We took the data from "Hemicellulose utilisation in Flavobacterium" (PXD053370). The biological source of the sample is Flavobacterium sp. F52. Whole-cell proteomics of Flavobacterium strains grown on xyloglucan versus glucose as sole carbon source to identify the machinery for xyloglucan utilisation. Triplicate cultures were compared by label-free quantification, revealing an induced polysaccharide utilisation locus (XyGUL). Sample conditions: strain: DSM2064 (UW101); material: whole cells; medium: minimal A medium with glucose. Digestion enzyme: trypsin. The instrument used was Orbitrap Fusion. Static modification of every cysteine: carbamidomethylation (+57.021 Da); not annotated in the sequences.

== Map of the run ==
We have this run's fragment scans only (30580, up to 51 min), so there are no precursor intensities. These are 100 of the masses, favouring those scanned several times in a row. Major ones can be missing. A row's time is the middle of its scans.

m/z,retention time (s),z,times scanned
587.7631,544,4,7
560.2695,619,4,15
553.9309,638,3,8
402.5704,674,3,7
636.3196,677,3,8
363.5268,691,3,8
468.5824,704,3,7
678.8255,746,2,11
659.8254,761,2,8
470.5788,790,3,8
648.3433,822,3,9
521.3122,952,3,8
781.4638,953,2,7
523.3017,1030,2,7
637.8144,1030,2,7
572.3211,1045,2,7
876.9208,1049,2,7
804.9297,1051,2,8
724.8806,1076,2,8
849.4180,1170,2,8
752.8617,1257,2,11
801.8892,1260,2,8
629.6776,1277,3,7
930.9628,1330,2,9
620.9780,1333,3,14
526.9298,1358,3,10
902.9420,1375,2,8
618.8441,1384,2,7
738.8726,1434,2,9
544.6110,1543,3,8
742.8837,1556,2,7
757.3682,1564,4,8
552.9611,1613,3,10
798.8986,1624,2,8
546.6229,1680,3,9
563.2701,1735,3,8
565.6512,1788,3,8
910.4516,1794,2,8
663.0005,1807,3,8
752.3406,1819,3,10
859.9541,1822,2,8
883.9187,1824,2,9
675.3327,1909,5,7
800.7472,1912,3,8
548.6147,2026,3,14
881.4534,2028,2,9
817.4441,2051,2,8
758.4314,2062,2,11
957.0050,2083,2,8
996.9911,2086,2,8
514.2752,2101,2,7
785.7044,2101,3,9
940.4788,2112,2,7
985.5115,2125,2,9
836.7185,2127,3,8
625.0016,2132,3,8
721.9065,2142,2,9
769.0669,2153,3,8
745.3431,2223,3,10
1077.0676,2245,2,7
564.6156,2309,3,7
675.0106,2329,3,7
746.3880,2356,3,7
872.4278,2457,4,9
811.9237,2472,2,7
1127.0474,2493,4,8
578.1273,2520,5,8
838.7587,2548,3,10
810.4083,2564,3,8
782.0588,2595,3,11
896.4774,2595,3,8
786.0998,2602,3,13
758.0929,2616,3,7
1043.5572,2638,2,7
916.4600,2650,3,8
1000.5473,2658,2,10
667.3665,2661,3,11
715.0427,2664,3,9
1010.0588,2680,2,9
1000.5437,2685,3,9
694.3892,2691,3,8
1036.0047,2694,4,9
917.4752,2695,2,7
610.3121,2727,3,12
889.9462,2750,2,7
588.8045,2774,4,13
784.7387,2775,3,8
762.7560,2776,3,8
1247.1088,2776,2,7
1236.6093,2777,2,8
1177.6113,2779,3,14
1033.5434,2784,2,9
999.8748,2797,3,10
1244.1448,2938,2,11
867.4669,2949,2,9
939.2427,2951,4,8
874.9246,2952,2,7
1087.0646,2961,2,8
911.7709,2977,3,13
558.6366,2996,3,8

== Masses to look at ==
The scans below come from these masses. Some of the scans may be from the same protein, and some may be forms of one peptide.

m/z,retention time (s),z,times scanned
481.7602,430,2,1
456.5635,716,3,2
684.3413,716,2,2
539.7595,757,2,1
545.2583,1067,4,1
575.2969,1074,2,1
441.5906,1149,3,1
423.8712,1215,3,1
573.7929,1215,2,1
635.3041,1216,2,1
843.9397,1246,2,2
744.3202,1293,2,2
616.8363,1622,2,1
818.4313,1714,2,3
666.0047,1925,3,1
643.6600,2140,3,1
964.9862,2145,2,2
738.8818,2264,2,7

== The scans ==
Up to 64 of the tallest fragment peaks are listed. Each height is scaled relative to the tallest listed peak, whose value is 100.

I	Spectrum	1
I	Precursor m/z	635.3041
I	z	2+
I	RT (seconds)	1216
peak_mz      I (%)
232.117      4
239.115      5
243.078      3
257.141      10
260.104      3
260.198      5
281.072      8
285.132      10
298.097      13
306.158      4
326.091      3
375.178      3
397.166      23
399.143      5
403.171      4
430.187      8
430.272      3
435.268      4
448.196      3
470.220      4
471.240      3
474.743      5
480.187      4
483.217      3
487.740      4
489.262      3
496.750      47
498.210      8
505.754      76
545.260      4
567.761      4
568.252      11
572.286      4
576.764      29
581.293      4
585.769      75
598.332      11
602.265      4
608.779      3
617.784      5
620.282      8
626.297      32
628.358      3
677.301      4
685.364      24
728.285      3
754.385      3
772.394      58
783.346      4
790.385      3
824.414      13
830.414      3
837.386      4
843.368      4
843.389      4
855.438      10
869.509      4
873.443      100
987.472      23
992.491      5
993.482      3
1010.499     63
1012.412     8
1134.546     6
Top candidate: VCHTSSYLFR
Assignment confidence: near certain
Other possibilities: none
Assignments: 873.443 [y7]; 505.754 [y8^2]; 585.769 [y9^2]; 1010.499 [y8]; 772.394 [y6]; 496.750 [y8-H2O^2]; 626.297 [precursor-H2O^2]; 576.764 [y9-H2O^2]; 685.364 [y5]; 397.166 [b3]; 298.097 [int. CH]; 598.332 [y4]; 855.438 [y7-H2O]; 498.210 [b4]; 239.115 [int. HT]; 399.143 [int. CHT]; 992.491 [y8-H2O]; 435.268 [y3]; 993.482 [y8-NH3]; 260.104 [b2]; 754.385 [y6-H2O]

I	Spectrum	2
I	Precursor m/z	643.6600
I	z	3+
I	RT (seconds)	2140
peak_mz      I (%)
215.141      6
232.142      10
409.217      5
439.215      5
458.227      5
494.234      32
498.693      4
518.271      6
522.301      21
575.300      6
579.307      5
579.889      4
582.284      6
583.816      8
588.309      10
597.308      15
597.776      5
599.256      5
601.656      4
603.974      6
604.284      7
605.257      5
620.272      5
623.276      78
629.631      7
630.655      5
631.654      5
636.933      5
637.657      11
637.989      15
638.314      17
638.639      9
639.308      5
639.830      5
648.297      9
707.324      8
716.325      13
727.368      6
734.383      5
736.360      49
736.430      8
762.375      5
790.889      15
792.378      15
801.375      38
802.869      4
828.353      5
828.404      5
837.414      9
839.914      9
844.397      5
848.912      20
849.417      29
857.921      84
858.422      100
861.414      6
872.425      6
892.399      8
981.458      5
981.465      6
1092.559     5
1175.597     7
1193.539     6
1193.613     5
Top candidate: TLLGIHTPDSGTIEFDGR
Assignment confidence: near certain
Other possibilities: none
Source protein: ABC transporter-like protein (metN_1, A0A1G5J628, Flavobacterium anhuiense)
Assignments: 858.422 [y16^2 iso1]; 857.921 [y16^2]; 623.276 [y5]; 736.360 [y6]; 801.375 [y15^2]; 494.234 [y4]; 849.417 [b16^2]; 848.912 [y16-H2O^2]; 792.378 [y15-H2O^2]; 597.308 [b12^2]; 637.989 [precursor-NH3^3]; 716.325 [y13^2]; 637.657 [precursor-H2O^3]; 232.142 [y2]; 588.309 [b12-H2O^2]; 837.414 [y7]; 736.430 [b7]; 707.324 [y13-H2O^2]; 1175.597 [b12-H2O]; 1193.539 [y11]; 215.141 [b2]; 981.465 [y9]; 518.271 [b10^2]; 409.217 [int. GIHT]; 605.257 [y5-H2O]; 1193.613 [b12]; 1092.559 [b11]

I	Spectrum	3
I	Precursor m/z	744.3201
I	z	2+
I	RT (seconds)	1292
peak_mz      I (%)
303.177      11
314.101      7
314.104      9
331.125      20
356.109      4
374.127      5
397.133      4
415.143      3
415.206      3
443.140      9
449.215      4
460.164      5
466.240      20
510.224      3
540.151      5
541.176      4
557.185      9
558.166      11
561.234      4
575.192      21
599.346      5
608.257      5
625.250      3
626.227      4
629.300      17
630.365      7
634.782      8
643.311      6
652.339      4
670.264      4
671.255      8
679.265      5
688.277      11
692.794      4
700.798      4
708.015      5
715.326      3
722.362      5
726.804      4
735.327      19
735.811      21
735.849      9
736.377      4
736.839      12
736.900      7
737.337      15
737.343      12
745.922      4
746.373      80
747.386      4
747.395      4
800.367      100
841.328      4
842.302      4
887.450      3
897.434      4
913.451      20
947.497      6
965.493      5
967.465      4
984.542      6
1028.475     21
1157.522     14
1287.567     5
Top candidate: SNEEDLGNYYQR
Assignment confidence: near certain
Other possibilities: none
Assignments: 800.367 [y6]; 575.192 [b5]; 735.811 [precursor-NH3^2]; 1028.475 [y8]; 331.125 [b3]; 913.451 [y7]; 466.240 [y3]; 629.300 [y4]; 1157.522 [y9]; 303.177 [y2]; 558.166 [b5-NH3]; 688.277 [b6]; 557.185 [b5-H2O]; 443.140 [b4-NH3]; 634.782 [y10-H2O^2]; 671.255 [b6-NH3]; 314.101 [b3-NH3]; 460.164 [b4]; 449.215 [y3-NH3]; 670.264 [b6-H2O]; 700.798 [y11^2]; 841.328 [b8-H2O]

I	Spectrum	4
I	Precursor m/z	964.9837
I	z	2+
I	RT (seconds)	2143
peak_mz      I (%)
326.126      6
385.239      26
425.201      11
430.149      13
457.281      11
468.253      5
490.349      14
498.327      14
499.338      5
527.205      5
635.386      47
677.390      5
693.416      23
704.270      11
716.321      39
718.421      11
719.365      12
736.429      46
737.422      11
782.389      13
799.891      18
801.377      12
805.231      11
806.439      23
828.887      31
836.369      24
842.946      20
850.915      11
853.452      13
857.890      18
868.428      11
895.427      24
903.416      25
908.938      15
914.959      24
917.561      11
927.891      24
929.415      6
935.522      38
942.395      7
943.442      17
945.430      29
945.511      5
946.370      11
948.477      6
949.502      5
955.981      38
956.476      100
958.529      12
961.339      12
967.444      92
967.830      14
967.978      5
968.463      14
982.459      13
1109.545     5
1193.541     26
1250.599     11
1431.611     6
The same neutral mass as scan 2, in a different charge state and at about the same time. Shared peaks include that scan's b7, y11, y13^2 and y15^2.
Top candidate: TLLGIHTPDSGTIEFDGR
Assignment confidence: very likely
Other possibilities: none
Source protein: ABC transporter-like protein (metN_1, A0A1G5J628, Flavobacterium anhuiense)
Assignments: 956.476 [precursor-NH3^2]; 635.386 [b6]; 736.429 [b7]; 716.321 [y13^2]; 955.981 [precursor-H2O^2]; 1193.541 [y11]; 385.239 [b4]; 498.327 [b5]; 801.377 [y15^2]; 718.421 [b7-H2O]

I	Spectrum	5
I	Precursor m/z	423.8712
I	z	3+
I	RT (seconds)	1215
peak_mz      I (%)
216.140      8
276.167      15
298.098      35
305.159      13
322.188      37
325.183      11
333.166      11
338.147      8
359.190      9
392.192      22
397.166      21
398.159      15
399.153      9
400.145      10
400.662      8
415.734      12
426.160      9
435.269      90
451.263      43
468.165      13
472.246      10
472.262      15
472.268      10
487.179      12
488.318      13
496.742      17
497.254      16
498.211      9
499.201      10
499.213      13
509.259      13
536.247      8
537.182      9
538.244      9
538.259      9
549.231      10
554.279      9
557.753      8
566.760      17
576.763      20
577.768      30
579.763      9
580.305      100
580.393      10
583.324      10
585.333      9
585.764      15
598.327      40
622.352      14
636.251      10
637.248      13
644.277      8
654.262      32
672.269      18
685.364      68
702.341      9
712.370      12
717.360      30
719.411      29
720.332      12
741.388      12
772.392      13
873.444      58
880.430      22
Same neutral mass as scan 1, in a different charge state and at about the same time. Recurring here: that scan's b3, b4, y3, y4, y5, y6, y7 and y9^2.
Top candidate: VCHTSSYLFR
Assignment confidence: near certain
Other possibilities: none
Assignments: 435.269 [y3]; 685.364 [y5]; 873.444 [y7]; 598.327 [y4]; 322.188 [y2]; 654.262 [b6-H2O]; 397.166 [b3]; 576.763 [y9-H2O^2]; 672.269 [b6]; 496.742 [y8-H2O^2]; 585.764 [y9^2]; 772.392 [y6]; 305.159 [y2-NH3]; 498.211 [b4]; 644.277 [a6]

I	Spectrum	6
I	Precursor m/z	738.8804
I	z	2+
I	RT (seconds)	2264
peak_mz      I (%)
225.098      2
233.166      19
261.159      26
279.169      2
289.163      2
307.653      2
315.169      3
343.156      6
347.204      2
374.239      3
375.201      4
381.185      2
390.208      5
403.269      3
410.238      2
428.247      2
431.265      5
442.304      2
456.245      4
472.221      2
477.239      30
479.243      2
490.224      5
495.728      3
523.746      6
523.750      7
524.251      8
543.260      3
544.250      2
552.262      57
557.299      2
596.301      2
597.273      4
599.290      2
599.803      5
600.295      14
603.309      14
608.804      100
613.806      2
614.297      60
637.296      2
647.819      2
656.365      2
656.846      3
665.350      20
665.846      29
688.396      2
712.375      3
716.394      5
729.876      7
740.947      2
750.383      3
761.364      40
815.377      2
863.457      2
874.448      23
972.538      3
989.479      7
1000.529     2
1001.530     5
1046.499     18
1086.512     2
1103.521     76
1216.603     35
Top candidate: FLIGGDLFHSTNR
Assignment confidence: near certain
Other possibilities: none
Assignments: 608.804 [y11^2]; 1103.521 [y10]; 614.297 [y5]; 552.262 [y10^2]; 761.364 [y6]; 1216.603 [y11]; 477.239 [y4]; 665.846 [y12^2 iso1]; 261.159 [b2]; 874.448 [y7]; 665.350 [y12^2]; 233.166 [a2]; 1046.499 [y9]; 600.295 [y11-NH3^2]; 603.309 [b6]; 524.251 [y9^2 iso1]; 989.479 [y8]; 729.876 [precursor-H2O^2]; 523.750 [y9^2]; 599.803 [y11-H2O^2]; 390.208 [y3]; 431.265 [b4]; 716.394 [b7]; 597.273 [y5-NH3]; 543.260 [y10-H2O^2]; 374.239 [b3]; 403.269 [a4]; 688.396 [a7]; 1000.529 [b9]; 225.098 [int. HS]; 381.185 [y6^2]; 289.163 [y2]; 863.457 [b8]

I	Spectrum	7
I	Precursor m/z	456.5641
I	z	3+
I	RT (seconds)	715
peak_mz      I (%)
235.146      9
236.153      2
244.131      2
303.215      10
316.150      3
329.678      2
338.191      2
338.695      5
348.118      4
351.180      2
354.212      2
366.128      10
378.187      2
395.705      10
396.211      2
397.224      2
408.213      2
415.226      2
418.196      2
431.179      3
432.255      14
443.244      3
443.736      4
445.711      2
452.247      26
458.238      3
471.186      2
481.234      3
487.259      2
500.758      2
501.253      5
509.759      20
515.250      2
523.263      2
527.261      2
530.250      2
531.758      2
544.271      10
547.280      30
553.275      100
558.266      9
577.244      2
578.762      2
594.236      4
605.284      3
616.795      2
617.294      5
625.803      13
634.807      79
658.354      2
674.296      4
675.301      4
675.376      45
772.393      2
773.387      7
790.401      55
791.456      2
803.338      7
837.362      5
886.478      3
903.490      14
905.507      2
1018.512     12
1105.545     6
Top candidate: VYSDLDKDEKR
Assignment confidence: near certain
Other possibilities: none
Source protein: ABC transporter-like protein (metN_1, A0A1G5J628, Flavobacterium anhuiense)
Assignments: 553.275 [y9^2]; 634.807 [y10^2]; 790.401 [y6]; 675.376 [y5]; 547.280 [y4]; 452.247 [y7^2]; 509.759 [y8^2]; 432.255 [y3]; 903.490 [y7]; 625.803 [y10-H2O^2]; 1018.512 [y8]; 303.215 [y2]; 366.128 [int. YSD]; 395.705 [y6^2]; 544.271 [y9-H2O^2]; 235.146 [a2]; 1105.545 [y9]; 675.301 [b6-H2O]; 348.118 [int. YSD-H2O]; 443.736 [y7-NH3^2]; 316.150 [int. SDL]; 443.244 [y7-H2O^2]; 329.678 [y5-NH3^2]; 338.191 [y5^2]; 530.250 [y4-NH3]; 415.226 [y3-NH3]; 772.393 [y6-H2O]; 658.354 [y5-NH3]; 500.758 [y8-H2O^2]

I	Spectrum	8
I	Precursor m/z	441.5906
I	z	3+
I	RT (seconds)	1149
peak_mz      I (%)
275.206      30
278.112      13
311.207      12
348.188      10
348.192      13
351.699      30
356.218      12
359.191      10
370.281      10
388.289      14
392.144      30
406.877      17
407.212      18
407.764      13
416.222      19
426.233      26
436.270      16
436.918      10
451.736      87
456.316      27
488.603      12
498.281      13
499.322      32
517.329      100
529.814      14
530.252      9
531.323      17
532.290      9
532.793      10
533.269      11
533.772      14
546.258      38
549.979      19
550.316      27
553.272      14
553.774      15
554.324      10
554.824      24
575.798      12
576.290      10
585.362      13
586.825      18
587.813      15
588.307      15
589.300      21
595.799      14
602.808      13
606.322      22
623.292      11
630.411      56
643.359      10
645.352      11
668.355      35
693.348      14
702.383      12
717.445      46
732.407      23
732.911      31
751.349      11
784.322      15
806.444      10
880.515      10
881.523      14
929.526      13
Top candidate: SKLNYSLELKK
Assignment confidence: near certain
Other possibilities: none
Assignments: 517.329 [y4]; 630.411 [y5]; 717.445 [y6]; 499.322 [y4-H2O]; 275.206 [y2]; 426.233 [b4-NH3]; 606.322 [b5]; 589.300 [b5-NH3]; 588.307 [b5-H2O]; 693.348 [b6]; 388.289 [y3]; 356.218 [int. LEL]; 311.207 [b3-H2O]; 370.281 [y3-H2O]; 880.515 [y7]; 554.324 [y9^2]; 806.444 [b7]

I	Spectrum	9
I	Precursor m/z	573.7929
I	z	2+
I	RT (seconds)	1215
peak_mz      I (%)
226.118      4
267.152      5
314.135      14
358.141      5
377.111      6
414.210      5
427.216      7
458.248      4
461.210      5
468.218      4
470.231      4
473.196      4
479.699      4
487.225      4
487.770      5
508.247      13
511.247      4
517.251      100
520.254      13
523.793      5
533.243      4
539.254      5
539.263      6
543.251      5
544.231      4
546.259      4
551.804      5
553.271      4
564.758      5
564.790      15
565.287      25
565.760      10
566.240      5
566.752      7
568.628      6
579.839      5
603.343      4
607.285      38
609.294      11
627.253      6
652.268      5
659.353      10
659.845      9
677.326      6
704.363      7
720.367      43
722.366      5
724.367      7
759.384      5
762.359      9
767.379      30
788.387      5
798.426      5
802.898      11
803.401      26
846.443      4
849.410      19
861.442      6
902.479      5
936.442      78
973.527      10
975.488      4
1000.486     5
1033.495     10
Top candidate: LPSEISGGMQK
Assignment confidence: near certain
Other possibilities: none
Source protein: ABC transporter-like protein (metN_1, A0A1G5J628, Flavobacterium anhuiense)
Assignments: 517.251 [y10^2]; 936.442 [y9]; 720.367 [y7]; 607.285 [y6]; 849.410 [y8]; 564.790 [precursor-H2O^2]; 314.135 [int. PSE]; 508.247 [y10-H2O^2]; 520.254 [y5]; 1033.495 [y10]; 427.216 [b4]

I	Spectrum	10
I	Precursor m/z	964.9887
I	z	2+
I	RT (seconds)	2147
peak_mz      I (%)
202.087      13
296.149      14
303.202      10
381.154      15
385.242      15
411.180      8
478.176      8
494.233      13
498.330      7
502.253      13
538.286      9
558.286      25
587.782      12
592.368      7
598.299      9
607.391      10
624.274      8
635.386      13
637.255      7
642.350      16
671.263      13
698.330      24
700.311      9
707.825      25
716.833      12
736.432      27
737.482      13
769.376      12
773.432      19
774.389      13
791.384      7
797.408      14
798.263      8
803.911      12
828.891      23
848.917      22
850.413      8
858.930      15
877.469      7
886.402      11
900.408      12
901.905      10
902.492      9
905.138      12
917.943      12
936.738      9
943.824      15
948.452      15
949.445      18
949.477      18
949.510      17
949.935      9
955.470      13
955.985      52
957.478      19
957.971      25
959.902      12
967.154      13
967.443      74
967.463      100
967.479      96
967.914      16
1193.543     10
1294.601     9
The same neutral mass as scan 2, at another charge and at about the same time. The peaks in common include scan 2's b7, y4 and y11.
Top candidate: TLLGIHTPDSGTIEFDGR
Assignment confidence: very likely
Other possibilities: none
Source protein: ABC transporter-like protein (metN_1, A0A1G5J628, Flavobacterium anhuiense)
Assignments: 955.985 [precursor-H2O^2]; 736.432 [b7]; 707.825 [y13-NH3^2]; 848.917 [y16-H2O^2]; 385.242 [b4]; 494.233 [y4]; 635.386 [b6]; 1193.543 [y11]; 607.391 [a6]; 1294.601 [y12]; 498.330 [b5]

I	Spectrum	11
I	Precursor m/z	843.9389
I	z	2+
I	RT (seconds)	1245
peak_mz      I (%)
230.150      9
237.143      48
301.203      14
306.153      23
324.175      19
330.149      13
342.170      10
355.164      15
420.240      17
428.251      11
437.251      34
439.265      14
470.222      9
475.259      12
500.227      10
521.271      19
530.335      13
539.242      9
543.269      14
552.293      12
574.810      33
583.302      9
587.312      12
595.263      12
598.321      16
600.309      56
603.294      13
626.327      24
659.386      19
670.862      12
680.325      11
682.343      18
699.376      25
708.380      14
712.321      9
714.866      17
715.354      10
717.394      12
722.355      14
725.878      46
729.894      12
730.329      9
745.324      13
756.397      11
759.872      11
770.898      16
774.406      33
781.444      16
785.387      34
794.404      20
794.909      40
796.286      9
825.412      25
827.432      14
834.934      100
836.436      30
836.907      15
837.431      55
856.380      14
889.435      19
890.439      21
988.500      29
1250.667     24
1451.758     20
Top candidate: VHSIYVVDDENRLK
Assignment confidence: near certain
Other possibilities: none
Source protein: Magnesium transporter MgtE (BB050_01737, A0A1G5CBN0, Flavobacterium anhuiense)
Assignments: 834.934 [precursor-H2O^2]; 600.309 [b5]; 725.878 [y12^2]; 437.251 [b4]; 785.387 [y13-H2O^2]; 774.406 [y6]; 988.500 [y8]; 699.376 [b6]; 306.153 [b3-H2O]; 890.439 [y7 iso1]; 794.404 [y13^2]; 659.386 [y5]; 889.435 [y7]; 770.898 [b13^2]; 530.335 [y4]; 756.397 [y6-H2O]

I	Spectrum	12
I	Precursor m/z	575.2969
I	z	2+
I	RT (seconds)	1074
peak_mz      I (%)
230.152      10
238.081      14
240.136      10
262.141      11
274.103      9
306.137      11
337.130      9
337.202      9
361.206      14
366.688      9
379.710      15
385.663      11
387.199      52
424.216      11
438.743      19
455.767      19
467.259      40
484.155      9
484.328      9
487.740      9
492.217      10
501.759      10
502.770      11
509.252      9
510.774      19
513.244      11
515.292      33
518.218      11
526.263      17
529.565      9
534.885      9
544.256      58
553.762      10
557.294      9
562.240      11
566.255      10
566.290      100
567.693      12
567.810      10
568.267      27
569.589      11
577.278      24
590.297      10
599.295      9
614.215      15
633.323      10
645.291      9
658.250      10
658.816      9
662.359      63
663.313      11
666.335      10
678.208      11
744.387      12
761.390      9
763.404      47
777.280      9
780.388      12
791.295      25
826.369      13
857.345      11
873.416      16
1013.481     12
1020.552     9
Top candidate: ESGLTFKPDR
Assignment confidence: near certain
Other possibilities: none
Source protein: Uncharacterized protein (BB050_04244, A0AAC9D8B8, Flavobacterium anhuiense)
Assignments: 566.290 [precursor-H2O^2]; 662.359 [y5]; 387.199 [y3]; 763.404 [b7]; 467.259 [y8^2]; 515.292 [y4]; 510.774 [y9^2]; 438.743 [y7^2]; 1020.552 [y9]; 274.103 [b3]

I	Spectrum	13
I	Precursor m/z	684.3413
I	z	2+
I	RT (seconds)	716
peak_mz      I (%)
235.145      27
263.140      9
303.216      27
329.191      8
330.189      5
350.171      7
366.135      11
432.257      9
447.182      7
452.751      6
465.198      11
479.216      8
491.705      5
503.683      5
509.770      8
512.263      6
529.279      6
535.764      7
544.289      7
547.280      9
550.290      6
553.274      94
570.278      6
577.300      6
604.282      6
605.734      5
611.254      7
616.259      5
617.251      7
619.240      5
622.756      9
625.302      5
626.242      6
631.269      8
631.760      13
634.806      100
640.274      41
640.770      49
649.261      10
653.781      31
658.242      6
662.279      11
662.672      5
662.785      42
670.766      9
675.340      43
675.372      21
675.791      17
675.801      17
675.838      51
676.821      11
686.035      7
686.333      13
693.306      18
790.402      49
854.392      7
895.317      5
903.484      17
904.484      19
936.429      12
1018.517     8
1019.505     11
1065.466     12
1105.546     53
The same neutral mass as scan 7, in a different charge state and at about the same time. Recurring here: scan 7's y5, y6, y7, y8, y8^2, y9, y9^2 and y10^2.
Top candidate: VYSDLDKDEKR
Assignment confidence: near certain
Other possibilities: none
Source protein: ABC transporter-like protein (metN_1, A0A1G5J628, Flavobacterium anhuiense)
Assignments: 634.806 [y10^2]; 553.274 [y9^2]; 1105.546 [y9]; 675.838 [precursor-NH3^2]; 790.402 [y6]; 675.340 [precursor-H2O^2]; 235.145 [a2]; 303.216 [y2]; 675.372 [y5]; 904.484 [y7 iso1]; 693.306 [b6]; 903.484 [y7]; 936.429 [b8]; 1065.466 [b9]; 465.198 [b4]; 547.280 [y4]; 263.140 [b2]; 432.257 [y3]; 479.216 [int. YSDL]; 1018.517 [y8]; 509.770 [y8^2]; 329.191 [y5-H2O^2]; 350.171 [b3]; 447.182 [b4-H2O]; 529.279 [y4-H2O]

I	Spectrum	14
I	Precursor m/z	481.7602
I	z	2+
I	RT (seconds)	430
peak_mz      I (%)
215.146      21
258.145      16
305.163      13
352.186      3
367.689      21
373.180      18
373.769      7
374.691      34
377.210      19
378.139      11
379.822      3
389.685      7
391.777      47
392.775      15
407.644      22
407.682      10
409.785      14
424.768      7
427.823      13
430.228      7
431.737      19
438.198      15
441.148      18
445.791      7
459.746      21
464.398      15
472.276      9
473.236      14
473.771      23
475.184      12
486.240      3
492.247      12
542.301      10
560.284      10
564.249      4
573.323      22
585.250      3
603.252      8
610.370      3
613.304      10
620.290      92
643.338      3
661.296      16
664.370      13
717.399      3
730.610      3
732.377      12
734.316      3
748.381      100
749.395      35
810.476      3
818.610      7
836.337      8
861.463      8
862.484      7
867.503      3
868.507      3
Top candidate: TLKETNEK
Assignment confidence: near certain
Other possibilities: none
Source protein: Colicin import membrane protein (NU08_1549, A0A444W026, Flavobacterium anhuiense)
Assignments: 748.381 [y6]; 620.290 [y5]; 374.691 [y6^2]; 573.323 [b5]; 258.145 [y2-H2O]; 473.236 [y4-H2O]; 472.276 [b4]; 603.252 [y5-NH3]; 861.463 [y7]

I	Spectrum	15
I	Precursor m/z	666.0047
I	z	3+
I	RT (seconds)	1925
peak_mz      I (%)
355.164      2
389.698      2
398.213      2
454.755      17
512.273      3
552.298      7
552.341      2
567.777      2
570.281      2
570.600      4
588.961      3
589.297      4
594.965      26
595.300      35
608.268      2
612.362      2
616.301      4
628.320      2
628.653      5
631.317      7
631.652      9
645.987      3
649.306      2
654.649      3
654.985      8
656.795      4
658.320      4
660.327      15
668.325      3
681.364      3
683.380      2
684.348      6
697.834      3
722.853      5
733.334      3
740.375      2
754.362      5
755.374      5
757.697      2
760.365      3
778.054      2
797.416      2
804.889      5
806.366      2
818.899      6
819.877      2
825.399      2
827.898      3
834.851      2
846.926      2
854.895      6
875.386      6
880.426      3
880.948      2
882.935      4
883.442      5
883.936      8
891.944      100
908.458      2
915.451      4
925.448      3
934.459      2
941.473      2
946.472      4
Top candidate: NVPVRDYEDLKDYIEK
Assignment confidence: near certain
Other possibilities: none
Assignments: 891.944 [y14^2]; 595.300 [y14^3 iso1]; 594.965 [y14^3]; 454.755 [y7^2]; 660.327 [precursor-NH3^3]; 883.936 [y14-H2O^2 iso2]; 552.298 [y4]; 631.317 [int. PVRDY]; 722.853 [b12^2]; 883.442 [y14-H2O^2 iso1]; 658.320 [y10^2]; 882.935 [y14-H2O^2]; 512.273 [y8^2]; 681.364 [b6]; 925.448 [b15^2]; 398.213 [y6^2]; 941.473 [y15^2]; 389.698 [y6-NH3^2]

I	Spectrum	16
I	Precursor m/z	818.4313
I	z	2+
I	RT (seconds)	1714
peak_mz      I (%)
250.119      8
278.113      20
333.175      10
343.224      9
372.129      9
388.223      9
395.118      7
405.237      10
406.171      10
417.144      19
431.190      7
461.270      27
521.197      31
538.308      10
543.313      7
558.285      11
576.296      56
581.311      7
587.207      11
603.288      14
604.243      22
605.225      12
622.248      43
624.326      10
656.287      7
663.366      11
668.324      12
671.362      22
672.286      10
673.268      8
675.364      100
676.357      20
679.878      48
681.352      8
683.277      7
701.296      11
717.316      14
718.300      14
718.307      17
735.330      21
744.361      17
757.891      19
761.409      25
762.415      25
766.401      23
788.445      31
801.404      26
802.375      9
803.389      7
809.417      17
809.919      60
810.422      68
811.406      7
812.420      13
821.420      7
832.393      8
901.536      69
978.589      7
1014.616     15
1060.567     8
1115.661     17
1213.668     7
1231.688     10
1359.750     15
Top candidate: NYQDTILLVDKGEK
Assignment confidence: near certain
Other possibilities: none
Source protein: Diphosphomevalonate decarboxylase (SAMN02927916_0541, A0ABY0L7J9, Flavobacterium anhuiense)
Assignments: 675.364 [y6]; 901.536 [y8]; 810.422 [precursor-NH3^2 iso1]; 809.919 [precursor-NH3^2]; 576.296 [y5]; 679.878 [y12^2]; 622.248 [b5]; 521.197 [b4]; 788.445 [y7]; 461.270 [y4]; 761.409 [y13^2]; 671.362 [y12-NH3^2]; 735.330 [b6]; 278.113 [b2]; 809.417 [precursor-H2O^2]; 1115.661 [y10]; 718.307 [b6-NH3]; 1014.616 [y9]; 717.316 [b6-H2O]; 605.225 [b5-NH3]; 558.285 [y5-H2O]; 406.171 [b3]; 333.175 [y3]; 250.119 [a2]; 1060.567 [b9]; 1213.668 [y11-NH3]

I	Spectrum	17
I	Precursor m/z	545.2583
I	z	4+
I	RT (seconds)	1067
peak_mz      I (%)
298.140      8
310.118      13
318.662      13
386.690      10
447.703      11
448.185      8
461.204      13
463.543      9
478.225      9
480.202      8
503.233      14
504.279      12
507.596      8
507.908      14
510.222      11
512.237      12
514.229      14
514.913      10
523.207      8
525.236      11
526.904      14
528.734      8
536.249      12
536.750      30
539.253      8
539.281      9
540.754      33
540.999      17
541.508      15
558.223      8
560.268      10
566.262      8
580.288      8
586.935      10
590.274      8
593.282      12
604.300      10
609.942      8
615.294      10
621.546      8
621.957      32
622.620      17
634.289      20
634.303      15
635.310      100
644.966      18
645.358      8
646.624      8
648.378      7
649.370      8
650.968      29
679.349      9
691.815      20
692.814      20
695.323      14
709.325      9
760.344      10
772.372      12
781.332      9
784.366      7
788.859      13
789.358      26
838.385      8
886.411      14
Top candidate: QVSSTVGHDLMHNHPYAER
Assignment confidence: near certain
Other possibilities: none
Source protein: Diphosphomevalonate decarboxylase (SAMN02927916_0541, A0ABY0L7J9, Flavobacterium anhuiense)
Assignments: 635.310 [y5]; 540.754 [precursor-H2O^4]; 621.957 [y16^3]; 650.968 [y17^3]; 691.815 [y11^2]; 540.999 [precursor-NH3^4]; 634.303 [y10^2]; 695.323 [b13-NH3^2]; 886.411 [y7]; 503.233 [y8-H2O^2]; 788.859 [y13^2]; 461.204 [int. PYAE]; 772.372 [y6]; 512.237 [y8^2]; 447.703 [b9-NH3^2]; 386.690 [y6^2]; 760.344 [y12^2]; 838.385 [y14^2]; 298.140 [b3-NH3]

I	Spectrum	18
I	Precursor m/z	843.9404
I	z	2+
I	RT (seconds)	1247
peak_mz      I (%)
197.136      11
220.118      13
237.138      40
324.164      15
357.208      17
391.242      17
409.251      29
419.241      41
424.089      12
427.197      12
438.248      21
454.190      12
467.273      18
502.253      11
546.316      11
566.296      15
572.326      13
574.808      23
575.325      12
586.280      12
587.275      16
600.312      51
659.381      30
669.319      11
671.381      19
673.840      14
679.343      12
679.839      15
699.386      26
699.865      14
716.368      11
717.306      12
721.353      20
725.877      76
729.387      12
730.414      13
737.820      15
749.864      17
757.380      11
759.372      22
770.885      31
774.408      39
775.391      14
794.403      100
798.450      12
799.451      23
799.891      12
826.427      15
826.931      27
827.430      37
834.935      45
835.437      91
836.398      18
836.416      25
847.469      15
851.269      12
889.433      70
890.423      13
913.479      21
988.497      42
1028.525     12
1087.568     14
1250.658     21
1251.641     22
Same precursor as scan 11 and at about the same time. Recurring here: scan 11's b6, b13^2, y5, y6, y7, y8, y12^2 and y13^2.
Top candidate: VHSIYVVDDENRLK
Assignment confidence: near certain
Other possibilities: none
Source protein: Magnesium transporter MgtE (BB050_01737, A0A1G5CBN0, Flavobacterium anhuiense)
Assignments: 794.403 [y13^2]; 835.437 [precursor-NH3^2]; 725.877 [y12^2]; 889.433 [y7]; 600.312 [b5]; 834.935 [precursor-H2O^2]; 988.497 [y8]; 419.241 [b4-H2O]; 237.138 [b2]; 774.408 [y6]; 770.885 [b13^2]; 659.381 [y5]; 699.386 [b6]; 1250.658 [y10]; 913.479 [b8]; 671.381 [a6]; 324.164 [b3]; 673.840 [y11-NH3^2]; 1087.568 [y9]; 798.450 [b7]; 757.380 [y6-NH3]

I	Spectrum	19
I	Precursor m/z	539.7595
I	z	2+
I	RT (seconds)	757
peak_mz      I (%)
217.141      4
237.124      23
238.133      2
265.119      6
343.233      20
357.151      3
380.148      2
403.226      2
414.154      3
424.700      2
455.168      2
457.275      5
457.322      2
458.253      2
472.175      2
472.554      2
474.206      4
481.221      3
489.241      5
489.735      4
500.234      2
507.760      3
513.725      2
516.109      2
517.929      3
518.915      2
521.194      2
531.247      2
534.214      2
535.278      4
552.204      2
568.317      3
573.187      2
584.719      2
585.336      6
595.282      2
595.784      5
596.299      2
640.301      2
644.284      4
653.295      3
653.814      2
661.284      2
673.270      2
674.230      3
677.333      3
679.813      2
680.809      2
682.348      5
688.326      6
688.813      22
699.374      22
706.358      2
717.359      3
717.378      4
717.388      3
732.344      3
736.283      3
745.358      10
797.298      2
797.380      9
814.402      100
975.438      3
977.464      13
Top candidate: TYDNQNPVK
Assignment confidence: near certain
Other possibilities: none
Assignments: 814.402 [y7]; 237.124 [a2]; 699.374 [y6]; 343.233 [y3]; 977.464 [y8]; 797.380 [y7-NH3]; 265.119 [b2]; 585.336 [y5]; 489.241 [y8^2]; 682.348 [y6-NH3]; 457.275 [y4]; 357.151 [int. NQN]; 568.317 [y5-NH3]; 736.283 [b6]; 521.194 [int. YDNQ]; 472.175 [int. DNQN]; 380.148 [b3]; 531.247 [precursor-NH3^2]

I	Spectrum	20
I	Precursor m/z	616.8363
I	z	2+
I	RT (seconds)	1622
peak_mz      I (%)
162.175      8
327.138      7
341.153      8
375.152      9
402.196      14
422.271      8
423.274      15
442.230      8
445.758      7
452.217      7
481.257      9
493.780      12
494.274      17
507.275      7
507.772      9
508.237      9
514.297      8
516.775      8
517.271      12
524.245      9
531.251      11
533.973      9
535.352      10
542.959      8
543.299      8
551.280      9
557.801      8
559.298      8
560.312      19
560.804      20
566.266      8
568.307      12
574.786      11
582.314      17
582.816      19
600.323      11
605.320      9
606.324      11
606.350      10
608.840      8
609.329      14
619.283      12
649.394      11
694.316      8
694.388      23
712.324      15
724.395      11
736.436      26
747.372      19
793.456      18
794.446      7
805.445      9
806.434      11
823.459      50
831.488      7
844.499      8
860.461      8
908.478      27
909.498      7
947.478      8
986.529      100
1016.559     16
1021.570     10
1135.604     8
Top candidate: FVYSSNLFKK
Assignment confidence: near certain
Other possibilities: none
Source protein: ABC transporter-like protein (metN_1, A0A1G5J628, Flavobacterium anhuiense)
Assignments: 986.529 [y8]; 823.459 [y7]; 736.436 [y6]; 402.196 [int. SSNL]; 649.394 [y5]; 806.434 [y7-NH3]; 535.352 [y4]; 805.445 [y7-H2O]; 543.299 [y9^2]; 566.266 [b5-H2O]; 422.271 [y3]

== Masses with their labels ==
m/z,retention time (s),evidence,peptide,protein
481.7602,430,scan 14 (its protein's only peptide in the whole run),TLKETNEK,Colicin import membrane protein (A0A444W026) (rests on one peptide)
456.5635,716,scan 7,VYSDLDKDEKR,ABC transporter-like protein (A0A1G5J628)
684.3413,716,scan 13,VYSDLDKDEKR,ABC transporter-like protein (A0A1G5J628)
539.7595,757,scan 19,TYDNQNPVK,-
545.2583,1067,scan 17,QVSSTVGHDLMHNHPYAER,Diphosphomevalonate decarboxylase (A0ABY0L7J9)
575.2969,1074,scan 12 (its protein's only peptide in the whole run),ESGLTFKPDR,Uncharacterized protein (A0AAC9D8B8) (rests on one peptide)
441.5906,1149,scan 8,SKLNYSLELKK,-
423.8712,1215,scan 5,VCHTSSYLFR,-
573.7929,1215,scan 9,LPSEISGGMQK,ABC transporter-like protein (A0A1G5J628)
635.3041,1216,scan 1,VCHTSSYLFR,-
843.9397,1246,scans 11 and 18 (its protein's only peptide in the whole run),VHSIYVVDDENRLK,Magnesium transporter MgtE (A0A1G5CBN0) (rests on one peptide)
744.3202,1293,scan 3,SNEEDLGNYYQR,-
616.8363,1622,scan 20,FVYSSNLFKK,ABC transporter-like protein (A0A1G5J628)
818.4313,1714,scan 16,NYQDTILLVDKGEK,Diphosphomevalonate decarboxylase (A0ABY0L7J9)
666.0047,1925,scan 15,NVPVRDYEDLKDYIEK,-
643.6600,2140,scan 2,TLLGIHTPDSGTIEFDGR,ABC transporter-like protein (A0A1G5J628)
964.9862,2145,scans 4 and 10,TLLGIHTPDSGTIEFDGR,ABC transporter-like protein (A0A1G5J628)
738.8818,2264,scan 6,FLIGGDLFHSTNR,-

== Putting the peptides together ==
- Scans 2, 4, 7, 9, 10, 13 and 20: 4 peptides of ABC transporter-like protein (metN_1, A0A1G5J628, Flavobacterium anhuiense). These scans cover residues 46-74, 134-144 and 236-245 of its 254 residues.
- Scans 16 and 17: 2 peptides of Diphosphomevalonate decarboxylase (SAMN02927916_0541, A0ABY0L7J9, Flavobacterium anhuiense). These scans cover residues 212-244 of its 368 residues.